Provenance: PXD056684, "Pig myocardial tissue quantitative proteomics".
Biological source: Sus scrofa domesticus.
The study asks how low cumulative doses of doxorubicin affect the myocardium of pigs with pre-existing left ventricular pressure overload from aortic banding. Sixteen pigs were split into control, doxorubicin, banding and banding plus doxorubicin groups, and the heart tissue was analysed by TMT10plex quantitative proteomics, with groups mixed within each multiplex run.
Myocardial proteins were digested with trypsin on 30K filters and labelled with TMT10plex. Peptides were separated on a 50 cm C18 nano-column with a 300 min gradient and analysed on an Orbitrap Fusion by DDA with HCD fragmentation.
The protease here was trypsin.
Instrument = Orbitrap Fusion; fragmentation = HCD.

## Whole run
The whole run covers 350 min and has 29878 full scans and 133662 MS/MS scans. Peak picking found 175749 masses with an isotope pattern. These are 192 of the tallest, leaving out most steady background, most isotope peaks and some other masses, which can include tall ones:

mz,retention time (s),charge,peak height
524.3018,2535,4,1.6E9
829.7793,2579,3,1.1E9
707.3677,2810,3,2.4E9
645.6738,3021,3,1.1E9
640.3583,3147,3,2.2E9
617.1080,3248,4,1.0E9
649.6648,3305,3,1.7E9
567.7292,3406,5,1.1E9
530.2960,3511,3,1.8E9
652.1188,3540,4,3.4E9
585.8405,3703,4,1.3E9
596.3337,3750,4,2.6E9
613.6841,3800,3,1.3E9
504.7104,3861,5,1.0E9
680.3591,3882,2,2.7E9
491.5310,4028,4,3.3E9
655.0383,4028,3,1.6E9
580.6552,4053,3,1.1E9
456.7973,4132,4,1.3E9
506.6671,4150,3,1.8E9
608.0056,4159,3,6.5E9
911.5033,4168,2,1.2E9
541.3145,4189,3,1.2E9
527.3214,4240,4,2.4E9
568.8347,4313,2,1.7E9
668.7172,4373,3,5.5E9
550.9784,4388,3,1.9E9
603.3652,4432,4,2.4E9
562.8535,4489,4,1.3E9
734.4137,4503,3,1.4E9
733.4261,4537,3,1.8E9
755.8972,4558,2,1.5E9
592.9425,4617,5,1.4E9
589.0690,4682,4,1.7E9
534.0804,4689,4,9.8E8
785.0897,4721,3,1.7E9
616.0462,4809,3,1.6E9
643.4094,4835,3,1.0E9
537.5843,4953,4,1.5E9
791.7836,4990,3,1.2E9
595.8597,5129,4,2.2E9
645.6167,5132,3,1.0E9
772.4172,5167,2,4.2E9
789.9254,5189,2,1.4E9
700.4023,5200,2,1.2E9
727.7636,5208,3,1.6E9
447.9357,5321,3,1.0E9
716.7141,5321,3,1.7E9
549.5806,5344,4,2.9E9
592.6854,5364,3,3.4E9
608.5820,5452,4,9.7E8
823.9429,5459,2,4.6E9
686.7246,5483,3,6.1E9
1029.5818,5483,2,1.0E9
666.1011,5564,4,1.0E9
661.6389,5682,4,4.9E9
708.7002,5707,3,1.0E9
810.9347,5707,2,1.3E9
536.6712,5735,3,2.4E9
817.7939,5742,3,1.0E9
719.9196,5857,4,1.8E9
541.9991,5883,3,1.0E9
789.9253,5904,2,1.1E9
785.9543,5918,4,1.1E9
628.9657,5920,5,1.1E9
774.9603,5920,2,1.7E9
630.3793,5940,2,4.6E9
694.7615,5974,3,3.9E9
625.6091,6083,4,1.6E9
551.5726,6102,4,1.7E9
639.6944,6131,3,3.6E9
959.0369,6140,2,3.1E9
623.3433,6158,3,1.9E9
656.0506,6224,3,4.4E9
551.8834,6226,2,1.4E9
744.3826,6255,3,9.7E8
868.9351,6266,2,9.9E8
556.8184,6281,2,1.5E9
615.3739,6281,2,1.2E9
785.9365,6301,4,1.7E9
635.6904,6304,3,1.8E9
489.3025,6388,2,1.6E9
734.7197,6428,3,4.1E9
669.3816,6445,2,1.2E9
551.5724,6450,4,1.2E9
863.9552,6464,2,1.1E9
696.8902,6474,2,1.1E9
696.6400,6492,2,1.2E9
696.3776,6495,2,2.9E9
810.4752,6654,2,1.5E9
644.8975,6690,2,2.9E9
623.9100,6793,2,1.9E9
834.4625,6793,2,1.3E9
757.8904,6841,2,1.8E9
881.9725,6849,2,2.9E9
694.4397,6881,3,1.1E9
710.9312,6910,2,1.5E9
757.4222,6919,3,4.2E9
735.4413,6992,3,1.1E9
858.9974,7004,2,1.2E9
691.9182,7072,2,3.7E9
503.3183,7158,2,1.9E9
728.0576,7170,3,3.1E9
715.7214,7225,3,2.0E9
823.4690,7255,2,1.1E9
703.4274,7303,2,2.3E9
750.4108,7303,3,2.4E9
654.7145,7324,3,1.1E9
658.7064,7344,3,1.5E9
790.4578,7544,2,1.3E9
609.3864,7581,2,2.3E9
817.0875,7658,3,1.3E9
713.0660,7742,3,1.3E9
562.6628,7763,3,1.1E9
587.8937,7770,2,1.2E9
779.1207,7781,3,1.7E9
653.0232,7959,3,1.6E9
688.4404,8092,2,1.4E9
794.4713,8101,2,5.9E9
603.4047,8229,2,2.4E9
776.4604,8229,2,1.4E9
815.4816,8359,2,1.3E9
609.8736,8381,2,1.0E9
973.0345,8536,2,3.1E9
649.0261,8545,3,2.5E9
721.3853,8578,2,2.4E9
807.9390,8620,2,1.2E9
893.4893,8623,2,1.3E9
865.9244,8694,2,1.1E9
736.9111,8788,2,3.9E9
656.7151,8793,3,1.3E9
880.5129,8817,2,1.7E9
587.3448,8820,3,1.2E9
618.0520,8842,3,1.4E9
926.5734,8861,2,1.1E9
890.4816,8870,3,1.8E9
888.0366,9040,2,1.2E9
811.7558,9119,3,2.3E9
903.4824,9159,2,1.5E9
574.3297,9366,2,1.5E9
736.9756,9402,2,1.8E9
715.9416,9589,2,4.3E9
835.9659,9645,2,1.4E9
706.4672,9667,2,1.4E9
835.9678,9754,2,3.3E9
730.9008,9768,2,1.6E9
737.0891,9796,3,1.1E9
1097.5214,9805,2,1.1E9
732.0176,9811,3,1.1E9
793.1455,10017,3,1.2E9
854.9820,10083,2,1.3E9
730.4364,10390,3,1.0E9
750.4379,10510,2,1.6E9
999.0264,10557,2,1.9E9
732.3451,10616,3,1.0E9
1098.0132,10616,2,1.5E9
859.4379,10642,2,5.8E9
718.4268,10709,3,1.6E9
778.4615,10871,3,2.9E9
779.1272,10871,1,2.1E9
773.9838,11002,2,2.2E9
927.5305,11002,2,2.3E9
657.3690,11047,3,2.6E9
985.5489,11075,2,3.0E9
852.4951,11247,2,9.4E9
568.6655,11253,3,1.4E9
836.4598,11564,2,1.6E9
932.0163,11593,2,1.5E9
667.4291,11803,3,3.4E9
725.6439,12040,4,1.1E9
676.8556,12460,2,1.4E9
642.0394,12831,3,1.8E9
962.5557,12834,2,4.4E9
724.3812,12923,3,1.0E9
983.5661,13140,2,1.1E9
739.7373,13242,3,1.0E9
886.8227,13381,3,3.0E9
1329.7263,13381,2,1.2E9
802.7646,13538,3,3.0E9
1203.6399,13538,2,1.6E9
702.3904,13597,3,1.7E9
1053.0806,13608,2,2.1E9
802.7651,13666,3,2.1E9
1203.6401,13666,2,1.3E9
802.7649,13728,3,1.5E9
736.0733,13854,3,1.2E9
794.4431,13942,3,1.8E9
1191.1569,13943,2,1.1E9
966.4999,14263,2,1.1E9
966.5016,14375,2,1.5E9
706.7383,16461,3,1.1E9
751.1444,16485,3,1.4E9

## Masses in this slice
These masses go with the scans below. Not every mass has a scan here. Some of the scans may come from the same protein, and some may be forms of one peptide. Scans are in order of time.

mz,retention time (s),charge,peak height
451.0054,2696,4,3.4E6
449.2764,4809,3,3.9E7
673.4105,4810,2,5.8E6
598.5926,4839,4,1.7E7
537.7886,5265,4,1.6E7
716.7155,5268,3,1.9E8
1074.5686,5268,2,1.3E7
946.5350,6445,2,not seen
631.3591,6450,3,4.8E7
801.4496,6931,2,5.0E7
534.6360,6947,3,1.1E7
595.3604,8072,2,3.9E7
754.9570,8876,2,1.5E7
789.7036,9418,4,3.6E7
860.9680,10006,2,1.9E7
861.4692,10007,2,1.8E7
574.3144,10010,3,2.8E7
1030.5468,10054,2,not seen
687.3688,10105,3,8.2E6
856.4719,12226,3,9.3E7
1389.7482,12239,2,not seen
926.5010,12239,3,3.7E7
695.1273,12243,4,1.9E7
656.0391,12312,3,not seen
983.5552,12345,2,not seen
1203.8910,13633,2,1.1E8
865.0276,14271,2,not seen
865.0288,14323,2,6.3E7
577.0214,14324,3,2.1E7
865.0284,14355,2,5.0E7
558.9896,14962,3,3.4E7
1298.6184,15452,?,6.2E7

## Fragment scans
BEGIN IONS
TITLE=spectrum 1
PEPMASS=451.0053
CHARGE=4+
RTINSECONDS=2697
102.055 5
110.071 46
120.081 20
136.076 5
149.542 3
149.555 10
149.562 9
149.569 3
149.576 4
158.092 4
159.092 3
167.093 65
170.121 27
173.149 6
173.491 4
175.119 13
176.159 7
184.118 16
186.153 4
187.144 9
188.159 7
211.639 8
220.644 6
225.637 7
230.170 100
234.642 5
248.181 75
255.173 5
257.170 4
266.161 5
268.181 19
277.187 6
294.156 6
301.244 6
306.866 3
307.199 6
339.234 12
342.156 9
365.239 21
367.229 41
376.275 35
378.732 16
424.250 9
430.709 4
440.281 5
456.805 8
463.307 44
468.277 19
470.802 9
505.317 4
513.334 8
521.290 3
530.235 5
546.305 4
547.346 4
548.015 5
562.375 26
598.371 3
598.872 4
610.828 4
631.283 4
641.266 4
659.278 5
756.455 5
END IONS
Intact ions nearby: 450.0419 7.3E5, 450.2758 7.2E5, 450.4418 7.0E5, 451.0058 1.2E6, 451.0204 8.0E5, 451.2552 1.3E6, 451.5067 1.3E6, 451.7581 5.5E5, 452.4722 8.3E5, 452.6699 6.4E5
Matches:
#1 (tmt)-HTIESTFH(cam)VSK(tmt) (0.90)
Marked peaks: 376.28 = y1; 463.31 = y2; 562.38 = y3; 756.46 = y4; 378.73 = y4^2+; 546.31 = y7^2+; 610.83 = y8^2+; 367.23 = b1; 184.12 = b1^2+; 468.28 = b2; 234.64 = b2^2+; 225.64 = b2-H2O^2+; 339.23 = a1; 440.28 = a2; 530.24 = int STFH(cam); 102.06 = E immonium; 110.07 = H immonium; 120.08 = F immonium; 230.17 = tag ion

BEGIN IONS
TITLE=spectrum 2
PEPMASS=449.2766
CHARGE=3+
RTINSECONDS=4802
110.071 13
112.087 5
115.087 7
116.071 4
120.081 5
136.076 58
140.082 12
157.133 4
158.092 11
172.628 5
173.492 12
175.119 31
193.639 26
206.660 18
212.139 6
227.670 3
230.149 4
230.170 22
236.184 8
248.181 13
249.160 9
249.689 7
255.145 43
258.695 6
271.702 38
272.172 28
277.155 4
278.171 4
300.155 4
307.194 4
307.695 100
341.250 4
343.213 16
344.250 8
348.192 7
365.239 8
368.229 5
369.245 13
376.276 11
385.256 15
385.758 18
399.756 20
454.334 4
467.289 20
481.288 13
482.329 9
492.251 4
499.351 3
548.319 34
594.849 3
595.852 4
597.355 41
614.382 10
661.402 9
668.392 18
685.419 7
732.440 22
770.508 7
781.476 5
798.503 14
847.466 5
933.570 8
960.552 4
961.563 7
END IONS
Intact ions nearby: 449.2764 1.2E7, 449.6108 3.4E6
Matches:
#1 (tmt)-RIDALYLPR (0.99)
Marked peaks: 175.12 = y1; 272.17 = y2; 385.26 = y3; 548.32 = y4; 661.40 = y5; 732.44 = y6; 847.47 = y7; 960.55 = y8; 193.64 = b1^2+; 499.35 = b2; 614.38 = b3; 307.70 = b3^2+; 685.42 = b4; 343.21 = b4^2+; 798.50 = b5; 399.76 = b5^2+; 961.56 = b6; 481.29 = b6^2+; 158.09 = y1-NH3; 255.15 = y2-NH3; 368.23 = y3-NH3; 482.33 = b2-NH3; 597.36 = b3-NH3; 668.39 = b4-NH3; 781.48 = b5-NH3; 770.51 = a5; 933.57 = a6; 249.16 = int LY-CO; 277.16 = int LY; 300.16 = int IDA; 348.19 = int ALY; 112.09 = R-NH3 immonium; 136.08 = Y immonium; 230.17 = tag ion

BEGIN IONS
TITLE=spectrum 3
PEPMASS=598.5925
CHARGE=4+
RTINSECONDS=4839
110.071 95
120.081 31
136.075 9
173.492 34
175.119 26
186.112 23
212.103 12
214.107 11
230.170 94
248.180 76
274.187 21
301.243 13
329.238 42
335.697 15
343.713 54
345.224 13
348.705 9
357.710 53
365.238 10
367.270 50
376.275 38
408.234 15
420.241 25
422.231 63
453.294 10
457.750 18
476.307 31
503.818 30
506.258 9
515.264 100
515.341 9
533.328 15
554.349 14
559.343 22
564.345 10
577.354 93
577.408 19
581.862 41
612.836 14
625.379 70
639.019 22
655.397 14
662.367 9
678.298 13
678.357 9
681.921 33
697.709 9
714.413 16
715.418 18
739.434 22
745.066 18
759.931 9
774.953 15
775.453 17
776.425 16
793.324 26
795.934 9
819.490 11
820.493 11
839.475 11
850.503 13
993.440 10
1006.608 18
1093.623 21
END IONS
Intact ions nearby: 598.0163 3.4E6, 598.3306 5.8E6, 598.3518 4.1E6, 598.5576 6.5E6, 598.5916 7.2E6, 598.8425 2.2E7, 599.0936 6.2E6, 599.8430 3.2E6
Matches:
#1 (tmt)-VFTHEADLSGVTGDK(tmt)K(tmt) (0.99)
Marked peaks: 376.28 = y1; 367.27 = y2^2+; 453.29 = y4^2+; 503.82 = y5^2+; 581.86 = y7^2+; 625.38 = y8^2+; 681.92 = y9^2+; 739.43 = y10^2+; 774.95 = y11^2+; 839.48 = y12^2+; 329.24 = b1; 476.31 = b2; 577.35 = b3; 714.41 = b4; 357.71 = b4^2+; 422.23 = b5^2+; 457.75 = b6^2+; 515.26 = b7^2+; 559.34 = b3-H2O; 348.71 = b4-H2O^2+; 506.26 = b7-H2O^2+; 301.24 = a1; 110.07 = H immonium; 120.08 = F immonium; 230.17 = tag ion; 775.45 = y11^2+ isotope

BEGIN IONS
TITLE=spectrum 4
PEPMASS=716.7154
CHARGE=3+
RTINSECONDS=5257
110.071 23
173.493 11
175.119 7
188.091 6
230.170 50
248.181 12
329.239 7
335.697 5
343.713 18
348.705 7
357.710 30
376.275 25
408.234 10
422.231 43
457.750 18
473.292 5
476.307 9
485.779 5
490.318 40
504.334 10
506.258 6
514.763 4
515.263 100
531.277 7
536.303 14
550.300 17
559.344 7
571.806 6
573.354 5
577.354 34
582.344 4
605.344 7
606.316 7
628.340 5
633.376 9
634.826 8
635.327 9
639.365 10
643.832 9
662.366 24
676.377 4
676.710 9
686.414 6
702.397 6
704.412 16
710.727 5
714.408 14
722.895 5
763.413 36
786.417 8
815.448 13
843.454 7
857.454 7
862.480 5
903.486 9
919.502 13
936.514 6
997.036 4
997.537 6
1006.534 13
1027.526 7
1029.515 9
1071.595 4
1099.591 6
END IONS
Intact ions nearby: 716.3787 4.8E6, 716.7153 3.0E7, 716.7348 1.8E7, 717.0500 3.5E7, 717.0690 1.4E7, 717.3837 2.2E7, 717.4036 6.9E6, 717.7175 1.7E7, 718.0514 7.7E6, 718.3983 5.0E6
Matches:
#1 (tmt)-VFTHEADLSGVTGDNK(tmt) (0.99)
Marked peaks: 376.28 = y1; 490.32 = y2; 605.34 = y3; 662.37 = y4; 763.41 = y5; 862.48 = y6; 919.50 = y7; 1006.53 = y8; 329.24 = b1; 476.31 = b2; 577.35 = b3; 714.41 = b4; 357.71 = b4^2+; 843.45 = b5; 422.23 = b5^2+; 457.75 = b6^2+; 1029.52 = b7; 515.26 = b7^2+; 571.81 = b8^2+; 643.83 = b10^2+; 473.29 = y2-NH3; 559.34 = b3-H2O; 348.71 = b4-H2O^2+; 506.26 = b7-H2O^2+; 606.32 = b9-H2O^2+; 634.83 = b10-H2O^2+; 686.41 = a4; 110.07 = H immonium; 230.17 = tag ion; 635.33 = b10-H2O^2+ isotope

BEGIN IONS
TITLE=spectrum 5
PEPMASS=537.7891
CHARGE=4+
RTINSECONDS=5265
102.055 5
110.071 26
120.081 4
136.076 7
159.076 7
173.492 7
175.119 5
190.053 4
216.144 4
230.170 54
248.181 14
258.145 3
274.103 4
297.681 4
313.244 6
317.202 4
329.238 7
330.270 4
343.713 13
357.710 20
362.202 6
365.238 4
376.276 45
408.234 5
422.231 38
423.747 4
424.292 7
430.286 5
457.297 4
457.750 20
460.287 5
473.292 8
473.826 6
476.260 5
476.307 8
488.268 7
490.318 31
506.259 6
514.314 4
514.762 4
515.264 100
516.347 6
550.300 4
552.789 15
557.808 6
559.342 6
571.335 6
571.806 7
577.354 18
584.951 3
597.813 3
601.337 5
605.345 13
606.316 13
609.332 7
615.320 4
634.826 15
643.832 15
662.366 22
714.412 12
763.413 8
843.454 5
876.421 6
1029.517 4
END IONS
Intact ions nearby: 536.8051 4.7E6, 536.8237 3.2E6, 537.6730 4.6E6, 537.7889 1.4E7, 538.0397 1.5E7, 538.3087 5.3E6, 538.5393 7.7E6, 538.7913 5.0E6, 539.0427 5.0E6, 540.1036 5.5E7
The same neutral mass as scan 4, in a different charge state and at about the same time. The peaks in common include that scan's b7^2+, b8^2+, b10^2+, y1, y2, y3, y4 and y5.
Matches:
#1 (tmt)-VFTHEADLSGVTGDNK(tmt) (0.99)
Marked peaks: 376.28 = y1; 490.32 = y2; 605.35 = y3; 662.37 = y4; 763.41 = y5; 329.24 = b1; 476.31 = b2; 577.35 = b3; 714.41 = b4; 357.71 = b4^2+; 843.45 = b5; 422.23 = b5^2+; 457.75 = b6^2+; 1029.52 = b7; 515.26 = b7^2+; 571.81 = b8^2+; 615.32 = b9^2+; 643.83 = b10^2+; 473.29 = y2-NH3; 559.34 = b3-H2O; 506.26 = b7-H2O^2+; 606.32 = b9-H2O^2+; 634.83 = b10-H2O^2+; 159.08 = int TG; 258.15 = int LSG; 274.10 = int TGD; 102.06 = E immonium; 110.07 = H immonium; 120.08 = F immonium; 230.17 = tag ion

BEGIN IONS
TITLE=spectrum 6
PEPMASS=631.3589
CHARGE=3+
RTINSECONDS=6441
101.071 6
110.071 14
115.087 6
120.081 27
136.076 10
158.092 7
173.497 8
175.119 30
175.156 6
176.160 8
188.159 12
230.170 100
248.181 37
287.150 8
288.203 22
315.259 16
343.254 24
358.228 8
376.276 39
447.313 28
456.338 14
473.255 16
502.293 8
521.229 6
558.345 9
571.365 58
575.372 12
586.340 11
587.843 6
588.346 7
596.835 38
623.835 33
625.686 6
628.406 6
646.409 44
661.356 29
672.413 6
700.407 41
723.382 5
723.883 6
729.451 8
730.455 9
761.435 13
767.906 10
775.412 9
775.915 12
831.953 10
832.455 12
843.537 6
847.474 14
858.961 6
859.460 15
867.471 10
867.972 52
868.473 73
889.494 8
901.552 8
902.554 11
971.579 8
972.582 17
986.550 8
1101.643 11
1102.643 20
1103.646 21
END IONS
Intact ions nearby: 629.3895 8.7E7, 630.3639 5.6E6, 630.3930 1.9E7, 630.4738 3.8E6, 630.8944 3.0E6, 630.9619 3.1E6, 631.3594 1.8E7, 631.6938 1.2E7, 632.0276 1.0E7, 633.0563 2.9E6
Matches:
#1 (tmt)-LLDEFRQDAQAK(tmt) (0.99)
Marked peaks: 376.28 = y1; 447.31 = y2; 575.37 = y3; 646.41 = y4; 761.44 = y5; 889.49 = y6; 596.84 = y8^2+; 661.36 = y9^2+; 775.41 = y11^2+; 343.25 = b1; 456.34 = b2; 571.37 = b3; 700.41 = b4; 847.47 = b5; 502.29 = b6^2+; 623.84 = b8^2+; 723.38 = b10^2+; 558.35 = y3-NH3; 986.55 = b6-NH3; 315.26 = a1; 672.41 = a4; 625.69 = precursor-NH3^3+; 101.07 = Q immonium; 120.08 = F immonium; 230.17 = tag ion; 723.88 = b10^2+ isotope; 775.92 = y11^2+ isotope

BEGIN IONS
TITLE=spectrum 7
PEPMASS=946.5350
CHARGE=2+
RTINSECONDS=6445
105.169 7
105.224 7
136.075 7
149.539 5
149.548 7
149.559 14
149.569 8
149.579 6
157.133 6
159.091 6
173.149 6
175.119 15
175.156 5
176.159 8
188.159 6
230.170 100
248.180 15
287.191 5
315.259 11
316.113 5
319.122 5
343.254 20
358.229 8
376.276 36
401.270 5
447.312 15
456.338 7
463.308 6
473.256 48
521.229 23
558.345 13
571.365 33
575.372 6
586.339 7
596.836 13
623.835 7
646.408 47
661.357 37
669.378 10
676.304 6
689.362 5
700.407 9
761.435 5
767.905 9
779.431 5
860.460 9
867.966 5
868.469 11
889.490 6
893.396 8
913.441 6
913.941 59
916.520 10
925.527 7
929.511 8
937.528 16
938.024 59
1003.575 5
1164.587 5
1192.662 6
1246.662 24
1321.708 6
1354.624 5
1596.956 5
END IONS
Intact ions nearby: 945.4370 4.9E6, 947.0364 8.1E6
Same neutral mass as scan 6, in a different charge state and at about the same time. The peaks in common include scan 6's y1, y2, y3, y4, y5, y6, y8^2+ and y9^2+.
Matches:
#1 (tmt)-LLDEFRQDAQAK(tmt) (0.99)
Marked peaks: 376.28 = y1; 447.31 = y2; 575.37 = y3; 646.41 = y4; 761.44 = y5; 889.49 = y6; 1192.66 = y8; 596.84 = y8^2+; 1321.71 = y9; 661.36 = y9^2+; 343.25 = b1; 456.34 = b2; 571.37 = b3; 700.41 = b4; 1003.58 = b6; 1246.66 = b8; 623.84 = b8^2+; 558.35 = y3-NH3; 315.26 = a1; 937.53 = precursor-H2O^2+; 938.02 = precursor-NH3^2+; 230.17 = tag ion

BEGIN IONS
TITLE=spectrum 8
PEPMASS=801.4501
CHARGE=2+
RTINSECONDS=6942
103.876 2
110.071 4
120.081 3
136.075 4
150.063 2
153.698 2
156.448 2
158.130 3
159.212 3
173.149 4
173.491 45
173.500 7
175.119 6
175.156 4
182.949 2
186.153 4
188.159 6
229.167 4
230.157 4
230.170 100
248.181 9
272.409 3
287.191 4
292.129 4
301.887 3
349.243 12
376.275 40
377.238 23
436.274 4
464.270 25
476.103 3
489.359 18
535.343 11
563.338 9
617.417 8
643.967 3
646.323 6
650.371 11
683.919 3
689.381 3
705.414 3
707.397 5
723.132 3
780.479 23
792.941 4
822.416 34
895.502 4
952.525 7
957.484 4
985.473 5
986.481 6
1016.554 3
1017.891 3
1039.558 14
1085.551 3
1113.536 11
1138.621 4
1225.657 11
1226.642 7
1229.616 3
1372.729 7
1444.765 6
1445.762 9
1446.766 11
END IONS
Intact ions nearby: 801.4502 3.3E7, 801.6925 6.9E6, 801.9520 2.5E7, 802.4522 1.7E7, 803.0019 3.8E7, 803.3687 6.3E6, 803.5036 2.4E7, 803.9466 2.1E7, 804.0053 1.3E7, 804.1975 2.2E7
Matches:
#1 (tmt)-FSVSGDYQLK(tmt) (0.99)
Marked peaks: 376.28 = y1; 489.36 = y2; 617.42 = y3; 780.48 = y4; 895.50 = y5; 952.53 = y6; 1039.56 = y7; 1138.62 = y8; 1225.66 = y9; 377.24 = b1; 464.27 = b2; 563.34 = b3; 650.37 = b4; 707.40 = b5; 822.42 = b6; 985.47 = b7; 1113.54 = b8; 689.38 = b5-H2O; 349.24 = a1; 436.27 = a2; 535.34 = a3; 957.48 = a7; 792.94 = precursor-NH3^2+; 292.13 = int YQ; 120.08 = F immonium; 136.08 = Y immonium; 230.17 = tag ion; 986.48 = b7 isotope

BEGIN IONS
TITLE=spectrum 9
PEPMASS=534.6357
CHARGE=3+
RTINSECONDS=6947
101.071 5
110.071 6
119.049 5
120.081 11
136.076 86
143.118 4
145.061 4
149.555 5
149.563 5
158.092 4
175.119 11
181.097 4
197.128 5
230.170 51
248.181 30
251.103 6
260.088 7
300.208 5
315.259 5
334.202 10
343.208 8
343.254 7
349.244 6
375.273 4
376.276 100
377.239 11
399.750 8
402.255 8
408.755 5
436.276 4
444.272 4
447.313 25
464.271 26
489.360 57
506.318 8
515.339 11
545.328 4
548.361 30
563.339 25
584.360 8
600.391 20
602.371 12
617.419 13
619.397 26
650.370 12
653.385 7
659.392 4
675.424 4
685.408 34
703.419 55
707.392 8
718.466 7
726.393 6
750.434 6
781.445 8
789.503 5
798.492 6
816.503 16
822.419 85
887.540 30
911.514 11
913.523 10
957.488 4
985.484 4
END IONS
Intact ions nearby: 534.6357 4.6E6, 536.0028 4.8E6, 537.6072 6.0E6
The same neutral mass as scan 8, at another charge and at about the same time. The peaks in common include scan 8's b3, b4, b5, b6, b7, y1, y2 and y3.
Matches:
#1 (tmt)-FSVSGDYQLK(tmt) (0.99)
Marked peaks: 376.28 = y1; 489.36 = y2; 617.42 = y3; 377.24 = b1; 464.27 = b2; 563.34 = b3; 650.37 = b4; 707.39 = b5; 822.42 = b6; 985.48 = b7; 600.39 = y3-NH3; 545.33 = b3-H2O; 349.24 = a1; 436.28 = a2; 957.49 = a7; 145.06 = int SG; 260.09 = int SGD; 101.07 = Q immonium; 120.08 = F immonium; 136.08 = Y immonium; 230.17 = tag ion

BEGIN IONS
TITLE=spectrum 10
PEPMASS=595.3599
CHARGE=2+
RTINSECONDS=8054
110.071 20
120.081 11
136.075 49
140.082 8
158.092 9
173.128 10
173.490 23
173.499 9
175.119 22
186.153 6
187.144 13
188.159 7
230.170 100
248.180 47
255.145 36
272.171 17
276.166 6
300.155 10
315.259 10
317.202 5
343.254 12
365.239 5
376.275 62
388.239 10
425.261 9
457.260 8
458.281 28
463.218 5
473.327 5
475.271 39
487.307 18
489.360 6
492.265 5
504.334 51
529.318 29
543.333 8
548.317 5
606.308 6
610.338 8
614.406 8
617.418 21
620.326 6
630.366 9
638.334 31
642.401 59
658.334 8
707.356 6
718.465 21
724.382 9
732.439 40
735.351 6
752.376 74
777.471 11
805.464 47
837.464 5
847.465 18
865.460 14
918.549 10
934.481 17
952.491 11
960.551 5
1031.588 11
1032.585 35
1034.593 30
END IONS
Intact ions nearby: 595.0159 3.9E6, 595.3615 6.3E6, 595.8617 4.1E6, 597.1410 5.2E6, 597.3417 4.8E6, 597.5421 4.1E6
Against scan 2, the neutral mass is about 156.10 Da lighter. Shared peaks include that scan's y1, y2, y4, y6 and y7. Shifted by that mass: that scan's b2 to 343.25 (b1 here), b3 to 458.28 (b2 here), b4 to 529.32 (b3 here), b5 to 642.40 (b4 here), b6 to 805.46 (b5 here).
Matches:
#1 (tmt)-IDALYLPR (0.99)
Marked peaks: 175.12 = y1; 272.17 = y2; 548.32 = y4; 732.44 = y6; 847.47 = y7; 343.25 = b1; 458.28 = b2; 529.32 = b3; 642.40 = b4; 805.46 = b5; 918.55 = b6; 158.09 = y1-NH3; 255.15 = y2-NH3; 315.26 = a1; 614.41 = a4; 777.47 = a5; 300.16 = int DAL; 463.22 = int DALY; 136.08 = Y immonium; 230.17 = tag ion

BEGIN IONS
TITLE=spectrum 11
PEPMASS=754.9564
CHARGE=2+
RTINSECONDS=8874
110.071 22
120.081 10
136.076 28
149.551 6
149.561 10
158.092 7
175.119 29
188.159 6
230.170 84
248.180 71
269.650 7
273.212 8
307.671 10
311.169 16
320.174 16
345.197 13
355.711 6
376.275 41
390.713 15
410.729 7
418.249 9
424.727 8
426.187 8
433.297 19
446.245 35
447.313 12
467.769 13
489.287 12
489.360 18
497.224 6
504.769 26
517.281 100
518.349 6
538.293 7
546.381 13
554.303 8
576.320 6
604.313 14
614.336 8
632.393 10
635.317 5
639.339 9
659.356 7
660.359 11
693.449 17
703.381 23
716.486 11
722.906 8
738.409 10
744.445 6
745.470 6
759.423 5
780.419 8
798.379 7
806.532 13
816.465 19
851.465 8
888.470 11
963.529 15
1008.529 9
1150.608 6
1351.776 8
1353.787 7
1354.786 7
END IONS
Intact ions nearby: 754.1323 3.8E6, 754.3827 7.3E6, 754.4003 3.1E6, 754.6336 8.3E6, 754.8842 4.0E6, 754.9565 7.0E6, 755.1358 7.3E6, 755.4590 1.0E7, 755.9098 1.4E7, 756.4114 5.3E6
Matches:
#1 (tmt)-DTGTVLFLGK(tmt) (0.99)
Marked peaks: 376.28 = y1; 433.30 = y2; 546.38 = y3; 693.45 = y4; 806.53 = y5; 345.20 = b1; 446.25 = b2; 604.31 = b4; 703.38 = b5; 816.47 = b6; 963.53 = b7; 418.25 = a2; 576.32 = a4; 120.08 = F immonium; 230.17 = tag ion
Likely interfering peptide: (tmt)-MALDVEIATYR, charge 2, m/z 755.91; its peaks: 175.12 = y1; 660.36 = b4; 759.42 = b5; 851.47 = y7; 888.47 = b6; 1150.61 = y10

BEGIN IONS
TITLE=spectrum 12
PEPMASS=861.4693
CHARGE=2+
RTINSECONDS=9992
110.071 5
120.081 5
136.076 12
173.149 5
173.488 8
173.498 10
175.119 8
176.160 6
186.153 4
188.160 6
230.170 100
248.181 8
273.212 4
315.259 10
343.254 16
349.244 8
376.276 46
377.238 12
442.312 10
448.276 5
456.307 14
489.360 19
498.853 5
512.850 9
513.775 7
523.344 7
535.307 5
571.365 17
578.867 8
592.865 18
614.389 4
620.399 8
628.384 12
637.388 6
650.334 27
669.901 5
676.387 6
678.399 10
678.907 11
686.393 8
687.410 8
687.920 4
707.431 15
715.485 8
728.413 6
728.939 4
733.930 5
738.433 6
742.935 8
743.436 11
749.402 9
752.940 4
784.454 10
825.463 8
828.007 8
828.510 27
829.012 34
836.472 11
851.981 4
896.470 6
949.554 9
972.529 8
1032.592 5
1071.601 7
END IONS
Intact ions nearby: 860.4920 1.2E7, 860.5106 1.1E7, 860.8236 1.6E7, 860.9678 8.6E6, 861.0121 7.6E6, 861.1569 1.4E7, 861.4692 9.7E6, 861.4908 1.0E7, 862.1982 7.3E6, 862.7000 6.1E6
Matches:
#1 (tmt)-FASDVFSTNFK(tmt) selected as M+1 (0.99)
Marked peaks: 376.28 = y1; 523.34 = y2; 637.39 = y3; 738.43 = y4; 825.46 = y5; 972.53 = y6; 1071.60 = y7; 377.24 = b1; 448.28 = b2; 535.31 = b3; 650.33 = b4; 749.40 = b5; 896.47 = b6; 349.24 = a1; 120.08 = F immonium; 230.17 = tag ion

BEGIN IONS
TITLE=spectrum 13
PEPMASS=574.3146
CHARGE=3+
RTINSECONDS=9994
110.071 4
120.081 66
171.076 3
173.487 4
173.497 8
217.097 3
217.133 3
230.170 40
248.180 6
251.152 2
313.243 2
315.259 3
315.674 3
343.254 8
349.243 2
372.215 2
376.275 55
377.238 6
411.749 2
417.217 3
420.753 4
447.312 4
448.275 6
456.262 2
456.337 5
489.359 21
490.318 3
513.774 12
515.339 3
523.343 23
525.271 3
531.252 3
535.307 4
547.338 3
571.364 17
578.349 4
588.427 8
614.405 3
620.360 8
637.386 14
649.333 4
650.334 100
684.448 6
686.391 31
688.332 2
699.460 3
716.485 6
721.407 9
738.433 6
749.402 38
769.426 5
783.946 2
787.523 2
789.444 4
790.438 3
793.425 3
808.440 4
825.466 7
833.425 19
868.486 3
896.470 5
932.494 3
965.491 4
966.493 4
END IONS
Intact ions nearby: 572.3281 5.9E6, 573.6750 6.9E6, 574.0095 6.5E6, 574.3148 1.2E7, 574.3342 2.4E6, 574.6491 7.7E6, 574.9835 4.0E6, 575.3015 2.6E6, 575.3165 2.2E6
Matches:
#1 (tmt)-FASDVFSTNFK(tmt) (0.99)
Marked peaks: 376.28 = y1; 523.34 = y2; 637.39 = y3; 738.43 = y4; 825.47 = y5; 377.24 = b1; 448.28 = b2; 535.31 = b3; 650.33 = b4; 749.40 = b5; 896.47 = b6; 620.36 = y3-NH3; 721.41 = y4-NH3; 808.44 = y5-NH3; 965.49 = b7-H2O; 349.24 = a1; 120.08 = F immonium; 230.17 = tag ion; 966.49 = b7-H2O isotope
Likely interfering peptide: (tmt)-LIDDM(ox)VAQVLK(tmt), charge 3, m/z 573.68; its peaks: 456.34 = b2; 489.36 = y2; 571.36 = b3; 588.43 = y3; 686.39 = b4; 716.49 = y4; 787.52 = y5; 833.43 = b5; 932.49 = b6

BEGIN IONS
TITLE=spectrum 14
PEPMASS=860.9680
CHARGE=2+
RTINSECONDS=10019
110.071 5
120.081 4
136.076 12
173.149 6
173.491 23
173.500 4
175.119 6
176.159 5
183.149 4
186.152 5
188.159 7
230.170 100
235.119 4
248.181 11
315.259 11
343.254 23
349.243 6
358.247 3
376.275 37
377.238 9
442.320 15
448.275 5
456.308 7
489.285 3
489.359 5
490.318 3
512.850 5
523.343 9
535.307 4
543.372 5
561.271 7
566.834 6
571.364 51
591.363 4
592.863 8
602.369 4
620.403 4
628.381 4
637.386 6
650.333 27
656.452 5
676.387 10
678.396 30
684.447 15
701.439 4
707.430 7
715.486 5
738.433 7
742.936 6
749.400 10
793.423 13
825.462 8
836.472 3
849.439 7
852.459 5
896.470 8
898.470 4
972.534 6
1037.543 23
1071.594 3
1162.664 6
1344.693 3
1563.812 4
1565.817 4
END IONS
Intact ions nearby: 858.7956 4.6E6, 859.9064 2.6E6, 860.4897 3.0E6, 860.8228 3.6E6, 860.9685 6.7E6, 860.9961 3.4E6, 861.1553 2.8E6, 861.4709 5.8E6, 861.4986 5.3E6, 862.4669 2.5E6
The same neutral mass as scan 13, at another charge and at about the same time. Recurring here: scan 13's b4, b5, b6, y1, y2, y3, y4 and y5.
Matches:
#1 (tmt)-FASDVFSTNFK(tmt) (0.99)
Marked peaks: 376.28 = y1; 523.34 = y2; 637.39 = y3; 738.43 = y4; 825.46 = y5; 972.53 = y6; 1071.59 = y7; 1344.69 = y10; 377.24 = b1; 448.28 = b2; 535.31 = b3; 650.33 = b4; 749.40 = b5; 896.47 = b6; 349.24 = a1; 852.46 = precursor-NH3^2+; 120.08 = F immonium; 230.17 = tag ion

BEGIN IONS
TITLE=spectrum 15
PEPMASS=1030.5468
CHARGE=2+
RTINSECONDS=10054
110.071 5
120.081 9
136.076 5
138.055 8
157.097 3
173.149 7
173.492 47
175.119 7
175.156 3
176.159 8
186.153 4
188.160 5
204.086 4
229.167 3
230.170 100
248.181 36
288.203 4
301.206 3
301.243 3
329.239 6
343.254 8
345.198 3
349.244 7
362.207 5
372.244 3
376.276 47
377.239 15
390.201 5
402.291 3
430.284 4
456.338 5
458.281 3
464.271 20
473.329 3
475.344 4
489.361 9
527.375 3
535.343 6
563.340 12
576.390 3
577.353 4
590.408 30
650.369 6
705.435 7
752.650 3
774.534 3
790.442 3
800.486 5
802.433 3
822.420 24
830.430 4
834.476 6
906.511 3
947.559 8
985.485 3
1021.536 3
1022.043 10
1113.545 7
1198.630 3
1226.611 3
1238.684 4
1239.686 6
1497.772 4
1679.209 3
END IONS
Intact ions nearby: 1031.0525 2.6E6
Matches:
#1 (tmt)-FSVSGDYQLEDTLK(tmt) (0.99)
Marked peaks: 376.28 = y1; 489.36 = y2; 590.41 = y3; 705.44 = y4; 834.48 = y5; 947.56 = y6; 1238.68 = y8; 1497.77 = y11; 377.24 = b1; 464.27 = b2; 563.34 = b3; 650.37 = b4; 822.42 = b6; 985.49 = b7; 1113.55 = b8; 349.24 = a1; 535.34 = a3; 1022.04 = precursor-NH3^2+; 120.08 = F immonium; 136.08 = Y immonium; 230.17 = tag ion; 1239.69 = y8 isotope

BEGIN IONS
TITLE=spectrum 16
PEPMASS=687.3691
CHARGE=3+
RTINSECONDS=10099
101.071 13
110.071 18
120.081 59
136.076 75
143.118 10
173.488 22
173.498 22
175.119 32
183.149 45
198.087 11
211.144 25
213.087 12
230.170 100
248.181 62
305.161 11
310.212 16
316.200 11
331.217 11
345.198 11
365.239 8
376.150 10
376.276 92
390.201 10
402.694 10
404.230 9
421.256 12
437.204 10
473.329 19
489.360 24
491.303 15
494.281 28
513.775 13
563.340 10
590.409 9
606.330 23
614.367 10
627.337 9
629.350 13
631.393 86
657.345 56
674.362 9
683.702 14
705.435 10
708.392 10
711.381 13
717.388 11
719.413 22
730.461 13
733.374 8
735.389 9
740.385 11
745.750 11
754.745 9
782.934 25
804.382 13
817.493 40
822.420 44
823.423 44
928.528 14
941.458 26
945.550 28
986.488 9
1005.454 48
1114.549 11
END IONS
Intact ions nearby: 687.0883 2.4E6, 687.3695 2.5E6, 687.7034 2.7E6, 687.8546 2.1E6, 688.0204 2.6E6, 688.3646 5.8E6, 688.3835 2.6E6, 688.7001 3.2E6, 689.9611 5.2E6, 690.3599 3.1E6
The same neutral mass as scan 15, at another charge. Recurring here: that scan's b3, b6, y1, y2, y3 and y4.
Matches:
#1 (tmt)-FSVSGDYQLEDTLK(tmt) (0.90)
Marked peaks: 376.28 = y1; 489.36 = y2; 590.41 = y3; 705.44 = y4; 563.34 = b3; 822.42 = b6; 740.39 = y11-H2O^2+; 101.07 = Q immonium; 120.08 = F immonium; 136.08 = Y immonium; 230.17 = tag ion; 823.42 = b6 isotope
Likely interfering peptide: (tmt)-TYYM(ox)SGGLQSVPIVFR, charge 3, m/z 688.36; its peaks: 175.12 = y1; 421.26 = y3; 494.28 = b2; 631.39 = y5; 657.35 = b3; 730.46 = y6; 804.38 = b4; 817.49 = y7; 945.55 = y8; 1005.45 = b7

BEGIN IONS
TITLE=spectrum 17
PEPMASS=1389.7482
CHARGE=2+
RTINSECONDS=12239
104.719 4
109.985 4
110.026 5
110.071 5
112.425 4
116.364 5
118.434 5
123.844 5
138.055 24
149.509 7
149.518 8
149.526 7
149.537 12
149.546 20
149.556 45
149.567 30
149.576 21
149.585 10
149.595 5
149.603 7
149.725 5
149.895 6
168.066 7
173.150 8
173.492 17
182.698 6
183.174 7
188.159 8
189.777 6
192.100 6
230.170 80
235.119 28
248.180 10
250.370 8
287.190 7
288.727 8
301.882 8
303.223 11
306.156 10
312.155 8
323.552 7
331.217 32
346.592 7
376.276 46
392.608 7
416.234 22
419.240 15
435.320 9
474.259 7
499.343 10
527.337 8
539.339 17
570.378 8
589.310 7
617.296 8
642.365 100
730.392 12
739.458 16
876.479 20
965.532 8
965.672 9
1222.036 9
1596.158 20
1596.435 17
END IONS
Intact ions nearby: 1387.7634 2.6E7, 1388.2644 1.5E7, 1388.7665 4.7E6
Matches:
#1 (tmt)-TPVDPHAIVPSNTDFAFSLYK(tmt) selected as M+1 (0.90)
Marked peaks: 376.28 = y1; 539.34 = y2; 739.46 = y4; 331.22 = b1; 527.34 = b3; 642.37 = b4; 876.48 = b6; 303.22 = a1; 499.34 = a3; 306.16 = int PHA; 312.16 = int PVD; 419.24 = int PHAI; 110.07 = H immonium; 230.17 = tag ion

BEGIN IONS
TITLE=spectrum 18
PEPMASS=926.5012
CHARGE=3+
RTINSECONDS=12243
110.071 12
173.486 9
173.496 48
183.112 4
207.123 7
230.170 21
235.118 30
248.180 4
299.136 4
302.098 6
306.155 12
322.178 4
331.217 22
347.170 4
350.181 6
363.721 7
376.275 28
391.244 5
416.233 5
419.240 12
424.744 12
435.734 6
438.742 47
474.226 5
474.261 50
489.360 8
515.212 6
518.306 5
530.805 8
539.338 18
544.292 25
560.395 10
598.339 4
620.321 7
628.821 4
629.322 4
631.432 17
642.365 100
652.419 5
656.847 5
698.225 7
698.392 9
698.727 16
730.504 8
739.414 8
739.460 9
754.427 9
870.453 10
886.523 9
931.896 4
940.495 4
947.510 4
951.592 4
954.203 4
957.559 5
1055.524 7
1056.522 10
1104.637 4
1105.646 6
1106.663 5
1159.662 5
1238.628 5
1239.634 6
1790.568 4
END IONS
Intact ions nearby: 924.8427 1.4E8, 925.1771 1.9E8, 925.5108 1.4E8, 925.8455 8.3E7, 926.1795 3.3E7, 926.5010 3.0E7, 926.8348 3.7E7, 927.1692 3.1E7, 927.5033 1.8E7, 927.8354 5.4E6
Matches:
#1 (tmt)-TPVDPHAIVPSNTDFAFSLYK(tmt) (0.99)
Marked peaks: 376.28 = y1; 539.34 = y2; 652.42 = y3; 739.46 = y4; 886.52 = y5; 957.56 = y6; 1104.64 = y7; 331.22 = b1; 642.37 = b4; 739.41 = b5; 438.74 = b6^2+; 947.51 = b7; 474.26 = b7^2+; 530.81 = b8^2+; 1159.66 = b9; 207.12 = int PH-CO; 235.12 = int PH; 299.14 = int PSN; 306.16 = int PHA; 419.24 = int PHAI; 515.21 = int PSNTD; 518.31 = int PHAIV; 110.07 = H immonium; 230.17 = tag ion

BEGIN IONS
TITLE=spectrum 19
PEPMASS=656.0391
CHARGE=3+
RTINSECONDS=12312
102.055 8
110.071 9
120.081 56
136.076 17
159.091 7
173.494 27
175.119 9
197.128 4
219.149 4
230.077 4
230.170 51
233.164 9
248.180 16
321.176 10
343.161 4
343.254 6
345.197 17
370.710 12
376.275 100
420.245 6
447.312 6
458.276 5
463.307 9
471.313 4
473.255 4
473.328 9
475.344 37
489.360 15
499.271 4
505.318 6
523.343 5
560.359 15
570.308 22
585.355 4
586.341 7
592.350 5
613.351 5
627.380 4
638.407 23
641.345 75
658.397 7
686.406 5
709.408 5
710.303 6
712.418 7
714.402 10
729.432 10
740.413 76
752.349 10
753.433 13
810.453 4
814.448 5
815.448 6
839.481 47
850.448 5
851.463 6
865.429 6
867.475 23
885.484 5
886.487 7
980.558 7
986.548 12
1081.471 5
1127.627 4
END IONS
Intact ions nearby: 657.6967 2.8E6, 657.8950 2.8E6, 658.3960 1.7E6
Matches:
#1 (tmt)-DPGAAVVFINDYVK(tmt) (0.99)
Marked peaks: 376.28 = y1; 475.34 = y2; 638.41 = y3; 753.43 = y4; 867.48 = y5; 980.56 = y6; 1127.63 = y7; 345.20 = b1; 499.27 = b3; 570.31 = b4; 641.35 = b5; 740.41 = b6; 839.48 = b7; 986.55 = b8; 850.45 = y5-NH3; 613.35 = a5; 712.42 = a6; 230.08 = int ND; 343.16 = int IND; 120.08 = F immonium; 136.08 = Y immonium; 230.17 = tag ion

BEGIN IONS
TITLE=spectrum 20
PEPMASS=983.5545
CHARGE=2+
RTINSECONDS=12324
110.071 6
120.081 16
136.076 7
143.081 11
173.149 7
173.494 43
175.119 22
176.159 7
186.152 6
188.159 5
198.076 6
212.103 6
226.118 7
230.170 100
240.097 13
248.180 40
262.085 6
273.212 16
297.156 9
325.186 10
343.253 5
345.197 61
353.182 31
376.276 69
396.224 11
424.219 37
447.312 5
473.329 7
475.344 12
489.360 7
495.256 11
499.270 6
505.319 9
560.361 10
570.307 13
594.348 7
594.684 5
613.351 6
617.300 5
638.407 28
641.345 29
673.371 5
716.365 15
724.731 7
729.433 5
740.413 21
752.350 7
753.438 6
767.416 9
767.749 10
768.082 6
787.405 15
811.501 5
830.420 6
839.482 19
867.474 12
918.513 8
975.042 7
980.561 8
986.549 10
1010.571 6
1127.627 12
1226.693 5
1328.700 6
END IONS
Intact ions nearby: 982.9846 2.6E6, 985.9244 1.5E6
The same neutral mass as scan 19, at another charge and at about the same time. Shared peaks include that scan's b8, y1, y2, y3, y4, y5, y6 and y7.
Matches:
#1 (tmt)-DPGAAVVFINDYVK(tmt) (0.99)
Marked peaks: 376.28 = y1; 475.34 = y2; 638.41 = y3; 753.44 = y4; 867.47 = y5; 980.56 = y6; 1127.63 = y7; 1226.69 = y8; 345.20 = b1; 499.27 = b3; 570.31 = b4; 641.35 = b5; 740.41 = b6; 839.48 = b7; 986.55 = b8; 1328.70 = b11; 613.35 = a5; 975.04 = precursor-NH3^2+; 226.12 = int PGA; 297.16 = int PGAA; 396.22 = int PGAAV; 120.08 = F immonium; 136.08 = Y immonium; 230.17 = tag ion

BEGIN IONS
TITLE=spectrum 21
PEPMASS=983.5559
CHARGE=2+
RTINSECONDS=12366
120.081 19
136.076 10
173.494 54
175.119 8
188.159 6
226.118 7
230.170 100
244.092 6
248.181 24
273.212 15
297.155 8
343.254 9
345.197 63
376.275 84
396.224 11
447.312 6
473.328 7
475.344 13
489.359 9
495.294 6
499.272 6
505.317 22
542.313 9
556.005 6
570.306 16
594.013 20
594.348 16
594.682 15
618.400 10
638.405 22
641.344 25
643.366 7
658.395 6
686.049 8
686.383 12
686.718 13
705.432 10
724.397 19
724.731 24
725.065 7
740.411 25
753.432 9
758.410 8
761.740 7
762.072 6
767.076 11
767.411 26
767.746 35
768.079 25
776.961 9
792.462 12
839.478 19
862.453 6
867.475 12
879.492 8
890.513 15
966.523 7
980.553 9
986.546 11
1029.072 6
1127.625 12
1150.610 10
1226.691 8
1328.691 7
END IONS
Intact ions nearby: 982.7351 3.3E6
The same neutral mass as scan 19, at another charge. Shared peaks include scan 19's b8, y1, y2, y3, y4, y5, y6 and y7.
Matches:
#1 (tmt)-DPGAAVVFINDYVK(tmt) (0.99)
Marked peaks: 376.28 = y1; 475.34 = y2; 638.41 = y3; 753.43 = y4; 867.48 = y5; 980.55 = y6; 1127.63 = y7; 1226.69 = y8; 345.20 = b1; 499.27 = b3; 570.31 = b4; 641.34 = b5; 740.41 = b6; 839.48 = b7; 986.55 = b8; 1328.69 = b11; 542.31 = a4; 226.12 = int PGA; 297.16 = int PGAA; 396.22 = int PGAAV; 495.29 = int PGAAVV; 120.08 = F immonium; 136.08 = Y immonium; 230.17 = tag ion

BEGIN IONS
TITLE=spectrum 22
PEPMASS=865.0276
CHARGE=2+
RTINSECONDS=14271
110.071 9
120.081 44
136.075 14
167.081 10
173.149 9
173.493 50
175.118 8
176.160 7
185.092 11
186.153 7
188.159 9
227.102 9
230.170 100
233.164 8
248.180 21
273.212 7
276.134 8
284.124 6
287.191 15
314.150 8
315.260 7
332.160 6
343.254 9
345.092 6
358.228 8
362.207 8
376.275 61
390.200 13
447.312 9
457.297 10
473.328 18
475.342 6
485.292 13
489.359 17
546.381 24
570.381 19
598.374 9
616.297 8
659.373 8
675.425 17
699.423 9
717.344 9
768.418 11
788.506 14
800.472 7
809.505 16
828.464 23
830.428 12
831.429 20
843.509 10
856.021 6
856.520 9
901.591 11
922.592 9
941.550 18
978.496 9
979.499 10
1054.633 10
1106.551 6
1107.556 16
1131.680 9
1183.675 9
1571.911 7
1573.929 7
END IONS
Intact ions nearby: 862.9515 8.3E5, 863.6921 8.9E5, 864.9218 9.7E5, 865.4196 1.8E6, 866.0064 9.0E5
Matches:
#1 (tmt)-GPTLTELLEGLK(tmt) (0.99)
Marked peaks: 376.28 = y1; 489.36 = y2; 546.38 = y3; 675.43 = y4; 788.51 = y5; 901.59 = y6; 1131.68 = y8; 287.19 = b1; 485.29 = b3; 598.37 = b4; 699.42 = b5; 828.46 = b6; 941.55 = b7; 1054.63 = b8; 1183.68 = b9; 457.30 = a3; 570.38 = a4; 800.47 = a6; 856.02 = precursor-H2O^2+; 856.52 = precursor-NH3^2+; 230.17 = tag ion

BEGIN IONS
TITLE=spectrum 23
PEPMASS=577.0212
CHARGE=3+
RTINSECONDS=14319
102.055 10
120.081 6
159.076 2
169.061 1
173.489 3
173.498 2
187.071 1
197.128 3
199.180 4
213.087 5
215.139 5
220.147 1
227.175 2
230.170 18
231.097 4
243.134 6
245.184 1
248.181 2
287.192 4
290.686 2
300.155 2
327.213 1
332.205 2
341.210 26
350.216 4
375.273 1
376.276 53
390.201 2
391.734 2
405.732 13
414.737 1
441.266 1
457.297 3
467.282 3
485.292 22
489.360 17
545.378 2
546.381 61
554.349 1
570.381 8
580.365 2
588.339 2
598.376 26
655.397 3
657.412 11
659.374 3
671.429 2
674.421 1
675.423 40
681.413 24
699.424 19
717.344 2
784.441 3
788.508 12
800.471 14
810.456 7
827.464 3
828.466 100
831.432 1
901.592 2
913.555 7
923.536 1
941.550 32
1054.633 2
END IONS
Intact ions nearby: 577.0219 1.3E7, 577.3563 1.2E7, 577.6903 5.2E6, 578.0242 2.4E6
The same neutral mass as scan 22, in a different charge state. Shared peaks include that scan's b7, b8, y1, y2, y3, y4, y5 and y6.
Matches:
#1 (tmt)-GPTLTELLEGLK(tmt) (0.99)
Marked peaks: 376.28 = y1; 489.36 = y2; 245.18 = y2^2+; 546.38 = y3; 675.42 = y4; 788.51 = y5; 901.59 = y6; 287.19 = b1; 485.29 = b3; 598.38 = b4; 699.42 = b5; 828.47 = b6; 941.55 = b7; 1054.63 = b8; 657.41 = y4-H2O; 467.28 = b3-H2O; 580.37 = b4-H2O; 681.41 = b5-H2O; 810.46 = b6-H2O; 923.54 = b7-H2O; 457.30 = a3; 570.38 = a4; 671.43 = a5; 800.47 = a6; 913.56 = a7; 159.08 = int EG-CO; 169.06 = int EG-H2O; 187.07 = int EG; 197.13 = int TL-H2O; 199.18 = int LL-CO; 213.09 = int TE-H2O; 215.14 = int TL; 227.18 = int LL; 231.10 = int TE; 243.13 = int EL; 300.16 = int LEG; 102.06 = E immonium; 230.17 = tag ion

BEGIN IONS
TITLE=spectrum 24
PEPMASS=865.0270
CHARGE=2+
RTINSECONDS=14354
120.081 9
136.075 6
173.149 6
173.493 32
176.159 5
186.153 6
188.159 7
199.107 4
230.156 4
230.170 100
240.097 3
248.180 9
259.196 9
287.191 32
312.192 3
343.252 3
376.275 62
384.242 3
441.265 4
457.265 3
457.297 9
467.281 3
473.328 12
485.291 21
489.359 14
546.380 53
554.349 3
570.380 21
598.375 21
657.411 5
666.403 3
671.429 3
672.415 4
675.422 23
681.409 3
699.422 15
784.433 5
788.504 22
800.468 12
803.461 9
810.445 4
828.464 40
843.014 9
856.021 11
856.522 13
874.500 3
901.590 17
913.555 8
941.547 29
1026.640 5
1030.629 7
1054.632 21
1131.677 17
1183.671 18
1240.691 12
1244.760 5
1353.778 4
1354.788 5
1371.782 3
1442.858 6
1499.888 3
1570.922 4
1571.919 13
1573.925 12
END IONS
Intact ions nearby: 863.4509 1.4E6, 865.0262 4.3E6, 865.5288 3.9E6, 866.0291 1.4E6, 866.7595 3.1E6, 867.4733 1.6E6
Same precursor as scan 22. Shared peaks include scan 22's b9, y1, y2, y3, y4, y5, y6 and y8.
Matches:
#1 (tmt)-GPTLTELLEGLK(tmt) (0.99)
Marked peaks: 376.28 = y1; 489.36 = y2; 546.38 = y3; 675.42 = y4; 788.50 = y5; 901.59 = y6; 1030.63 = y7; 1131.68 = y8; 1244.76 = y9; 1442.86 = y11; 287.19 = b1; 384.24 = b2; 485.29 = b3; 598.38 = b4; 699.42 = b5; 828.46 = b6; 941.55 = b7; 1054.63 = b8; 1183.67 = b9; 1240.69 = b10; 1353.78 = b11; 657.41 = y4-H2O; 467.28 = b3-H2O; 681.41 = b5-H2O; 259.20 = a1; 457.30 = a3; 570.38 = a4; 671.43 = a5; 800.47 = a6; 913.56 = a7; 1026.64 = a8; 856.02 = precursor-H2O^2+; 199.11 = int PT; 312.19 = int PTL; 457.27 = int LTEL; 230.17 = tag ion; 856.52 = precursor-H2O^2+ isotope; 1354.79 = b11 isotope

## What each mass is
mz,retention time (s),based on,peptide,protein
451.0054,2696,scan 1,(tmt)-HTIESTFH(cam)VSK(tmt),Serpin A3-8 (A0A8D1BH12)
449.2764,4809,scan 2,(tmt)-RIDALYLPR,Serpin A3-8 (A0A8D1BH12)
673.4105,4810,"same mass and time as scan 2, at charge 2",(tmt)-RIDALYLPR,Serpin A3-8 (A0A8D1BH12)
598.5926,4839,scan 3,(tmt)-VFTHEADLSGVTGDK(tmt)K(tmt),a variant or close relative of Serpin A3-8 (A0A8D1BH12)
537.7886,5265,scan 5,(tmt)-VFTHEADLSGVTGDNK(tmt),Serpin A3-8 (A0A8D1BH12)
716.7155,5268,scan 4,(tmt)-VFTHEADLSGVTGDNK(tmt),Serpin A3-8 (A0A8D1BH12)
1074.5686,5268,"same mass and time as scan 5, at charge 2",(tmt)-VFTHEADLSGVTGDNK(tmt),Serpin A3-8 (A0A8D1BH12)
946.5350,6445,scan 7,(tmt)-LLDEFRQDAQAK(tmt),Serpin A3-8 (A0A8D1BH12)
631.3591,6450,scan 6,(tmt)-LLDEFRQDAQAK(tmt),Serpin A3-8 (A0A8D1BH12)
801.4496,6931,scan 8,(tmt)-FSVSGDYQLK(tmt),a variant or close relative of Serpin A3-8 (A0A8D1BH12)
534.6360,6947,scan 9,(tmt)-FSVSGDYQLK(tmt),a variant or close relative of Serpin A3-8 (A0A8D1BH12)
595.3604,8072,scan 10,(tmt)-IDALYLPR,Serpin A3-8 (A0A8D1BH12)
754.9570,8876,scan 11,(tmt)-DTGTVLFLGK(tmt),Serpin A3-8 (A0A8D1BH12)
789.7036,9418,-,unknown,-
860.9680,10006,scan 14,(tmt)-FASDVFSTNFK(tmt),Serpin A3-8 (A0A8D1BH12)
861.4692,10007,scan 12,(tmt)-FASDVFSTNFK(tmt) selected as M+1,Serpin A3-8 (A0A8D1BH12)
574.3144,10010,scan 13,(tmt)-FASDVFSTNFK(tmt),Serpin A3-8 (A0A8D1BH12)
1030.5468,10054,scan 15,(tmt)-FSVSGDYQLEDTLK(tmt),Serpin A3-8 (A0A8D1BH12)
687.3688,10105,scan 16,(tmt)-FSVSGDYQLEDTLK(tmt),Serpin A3-8 (A0A8D1BH12)
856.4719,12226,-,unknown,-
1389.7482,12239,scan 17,(tmt)-TPVDPHAIVPSNTDFAFSLYK(tmt) selected as M+1,Serpin A3-8 (A0A8D1BH12)
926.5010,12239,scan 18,(tmt)-TPVDPHAIVPSNTDFAFSLYK(tmt),Serpin A3-8 (A0A8D1BH12)
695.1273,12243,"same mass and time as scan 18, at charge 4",(tmt)-TPVDPHAIVPSNTDFAFSLYK(tmt),Serpin A3-8 (A0A8D1BH12)
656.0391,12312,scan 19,(tmt)-DPGAAVVFINDYVK(tmt),Serpin A3-8 (A0A8D1BH12)
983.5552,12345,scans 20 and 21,(tmt)-DPGAAVVFINDYVK(tmt),Serpin A3-8 (A0A8D1BH12)
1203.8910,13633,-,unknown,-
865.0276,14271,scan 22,(tmt)-GPTLTELLEGLK(tmt),Serpin A3-8 (A0A8D1BH12)
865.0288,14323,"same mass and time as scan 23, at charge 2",(tmt)-GPTLTELLEGLK(tmt),Serpin A3-8 (A0A8D1BH12)
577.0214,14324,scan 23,(tmt)-GPTLTELLEGLK(tmt),Serpin A3-8 (A0A8D1BH12)
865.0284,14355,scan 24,(tmt)-GPTLTELLEGLK(tmt),Serpin A3-8 (A0A8D1BH12)
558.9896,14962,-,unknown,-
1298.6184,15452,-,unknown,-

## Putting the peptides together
- Scans 1, 2, 3, 4, 5, 6, 7, 8, 9, 10, 11, 12, 13, 14, 15, 16, 17, 18, 19, 20, 21, 22, 23 and 24: 13 peptides of Serpin A3-8 (LOC396685, A0A8D1BH12) or of its close relatives.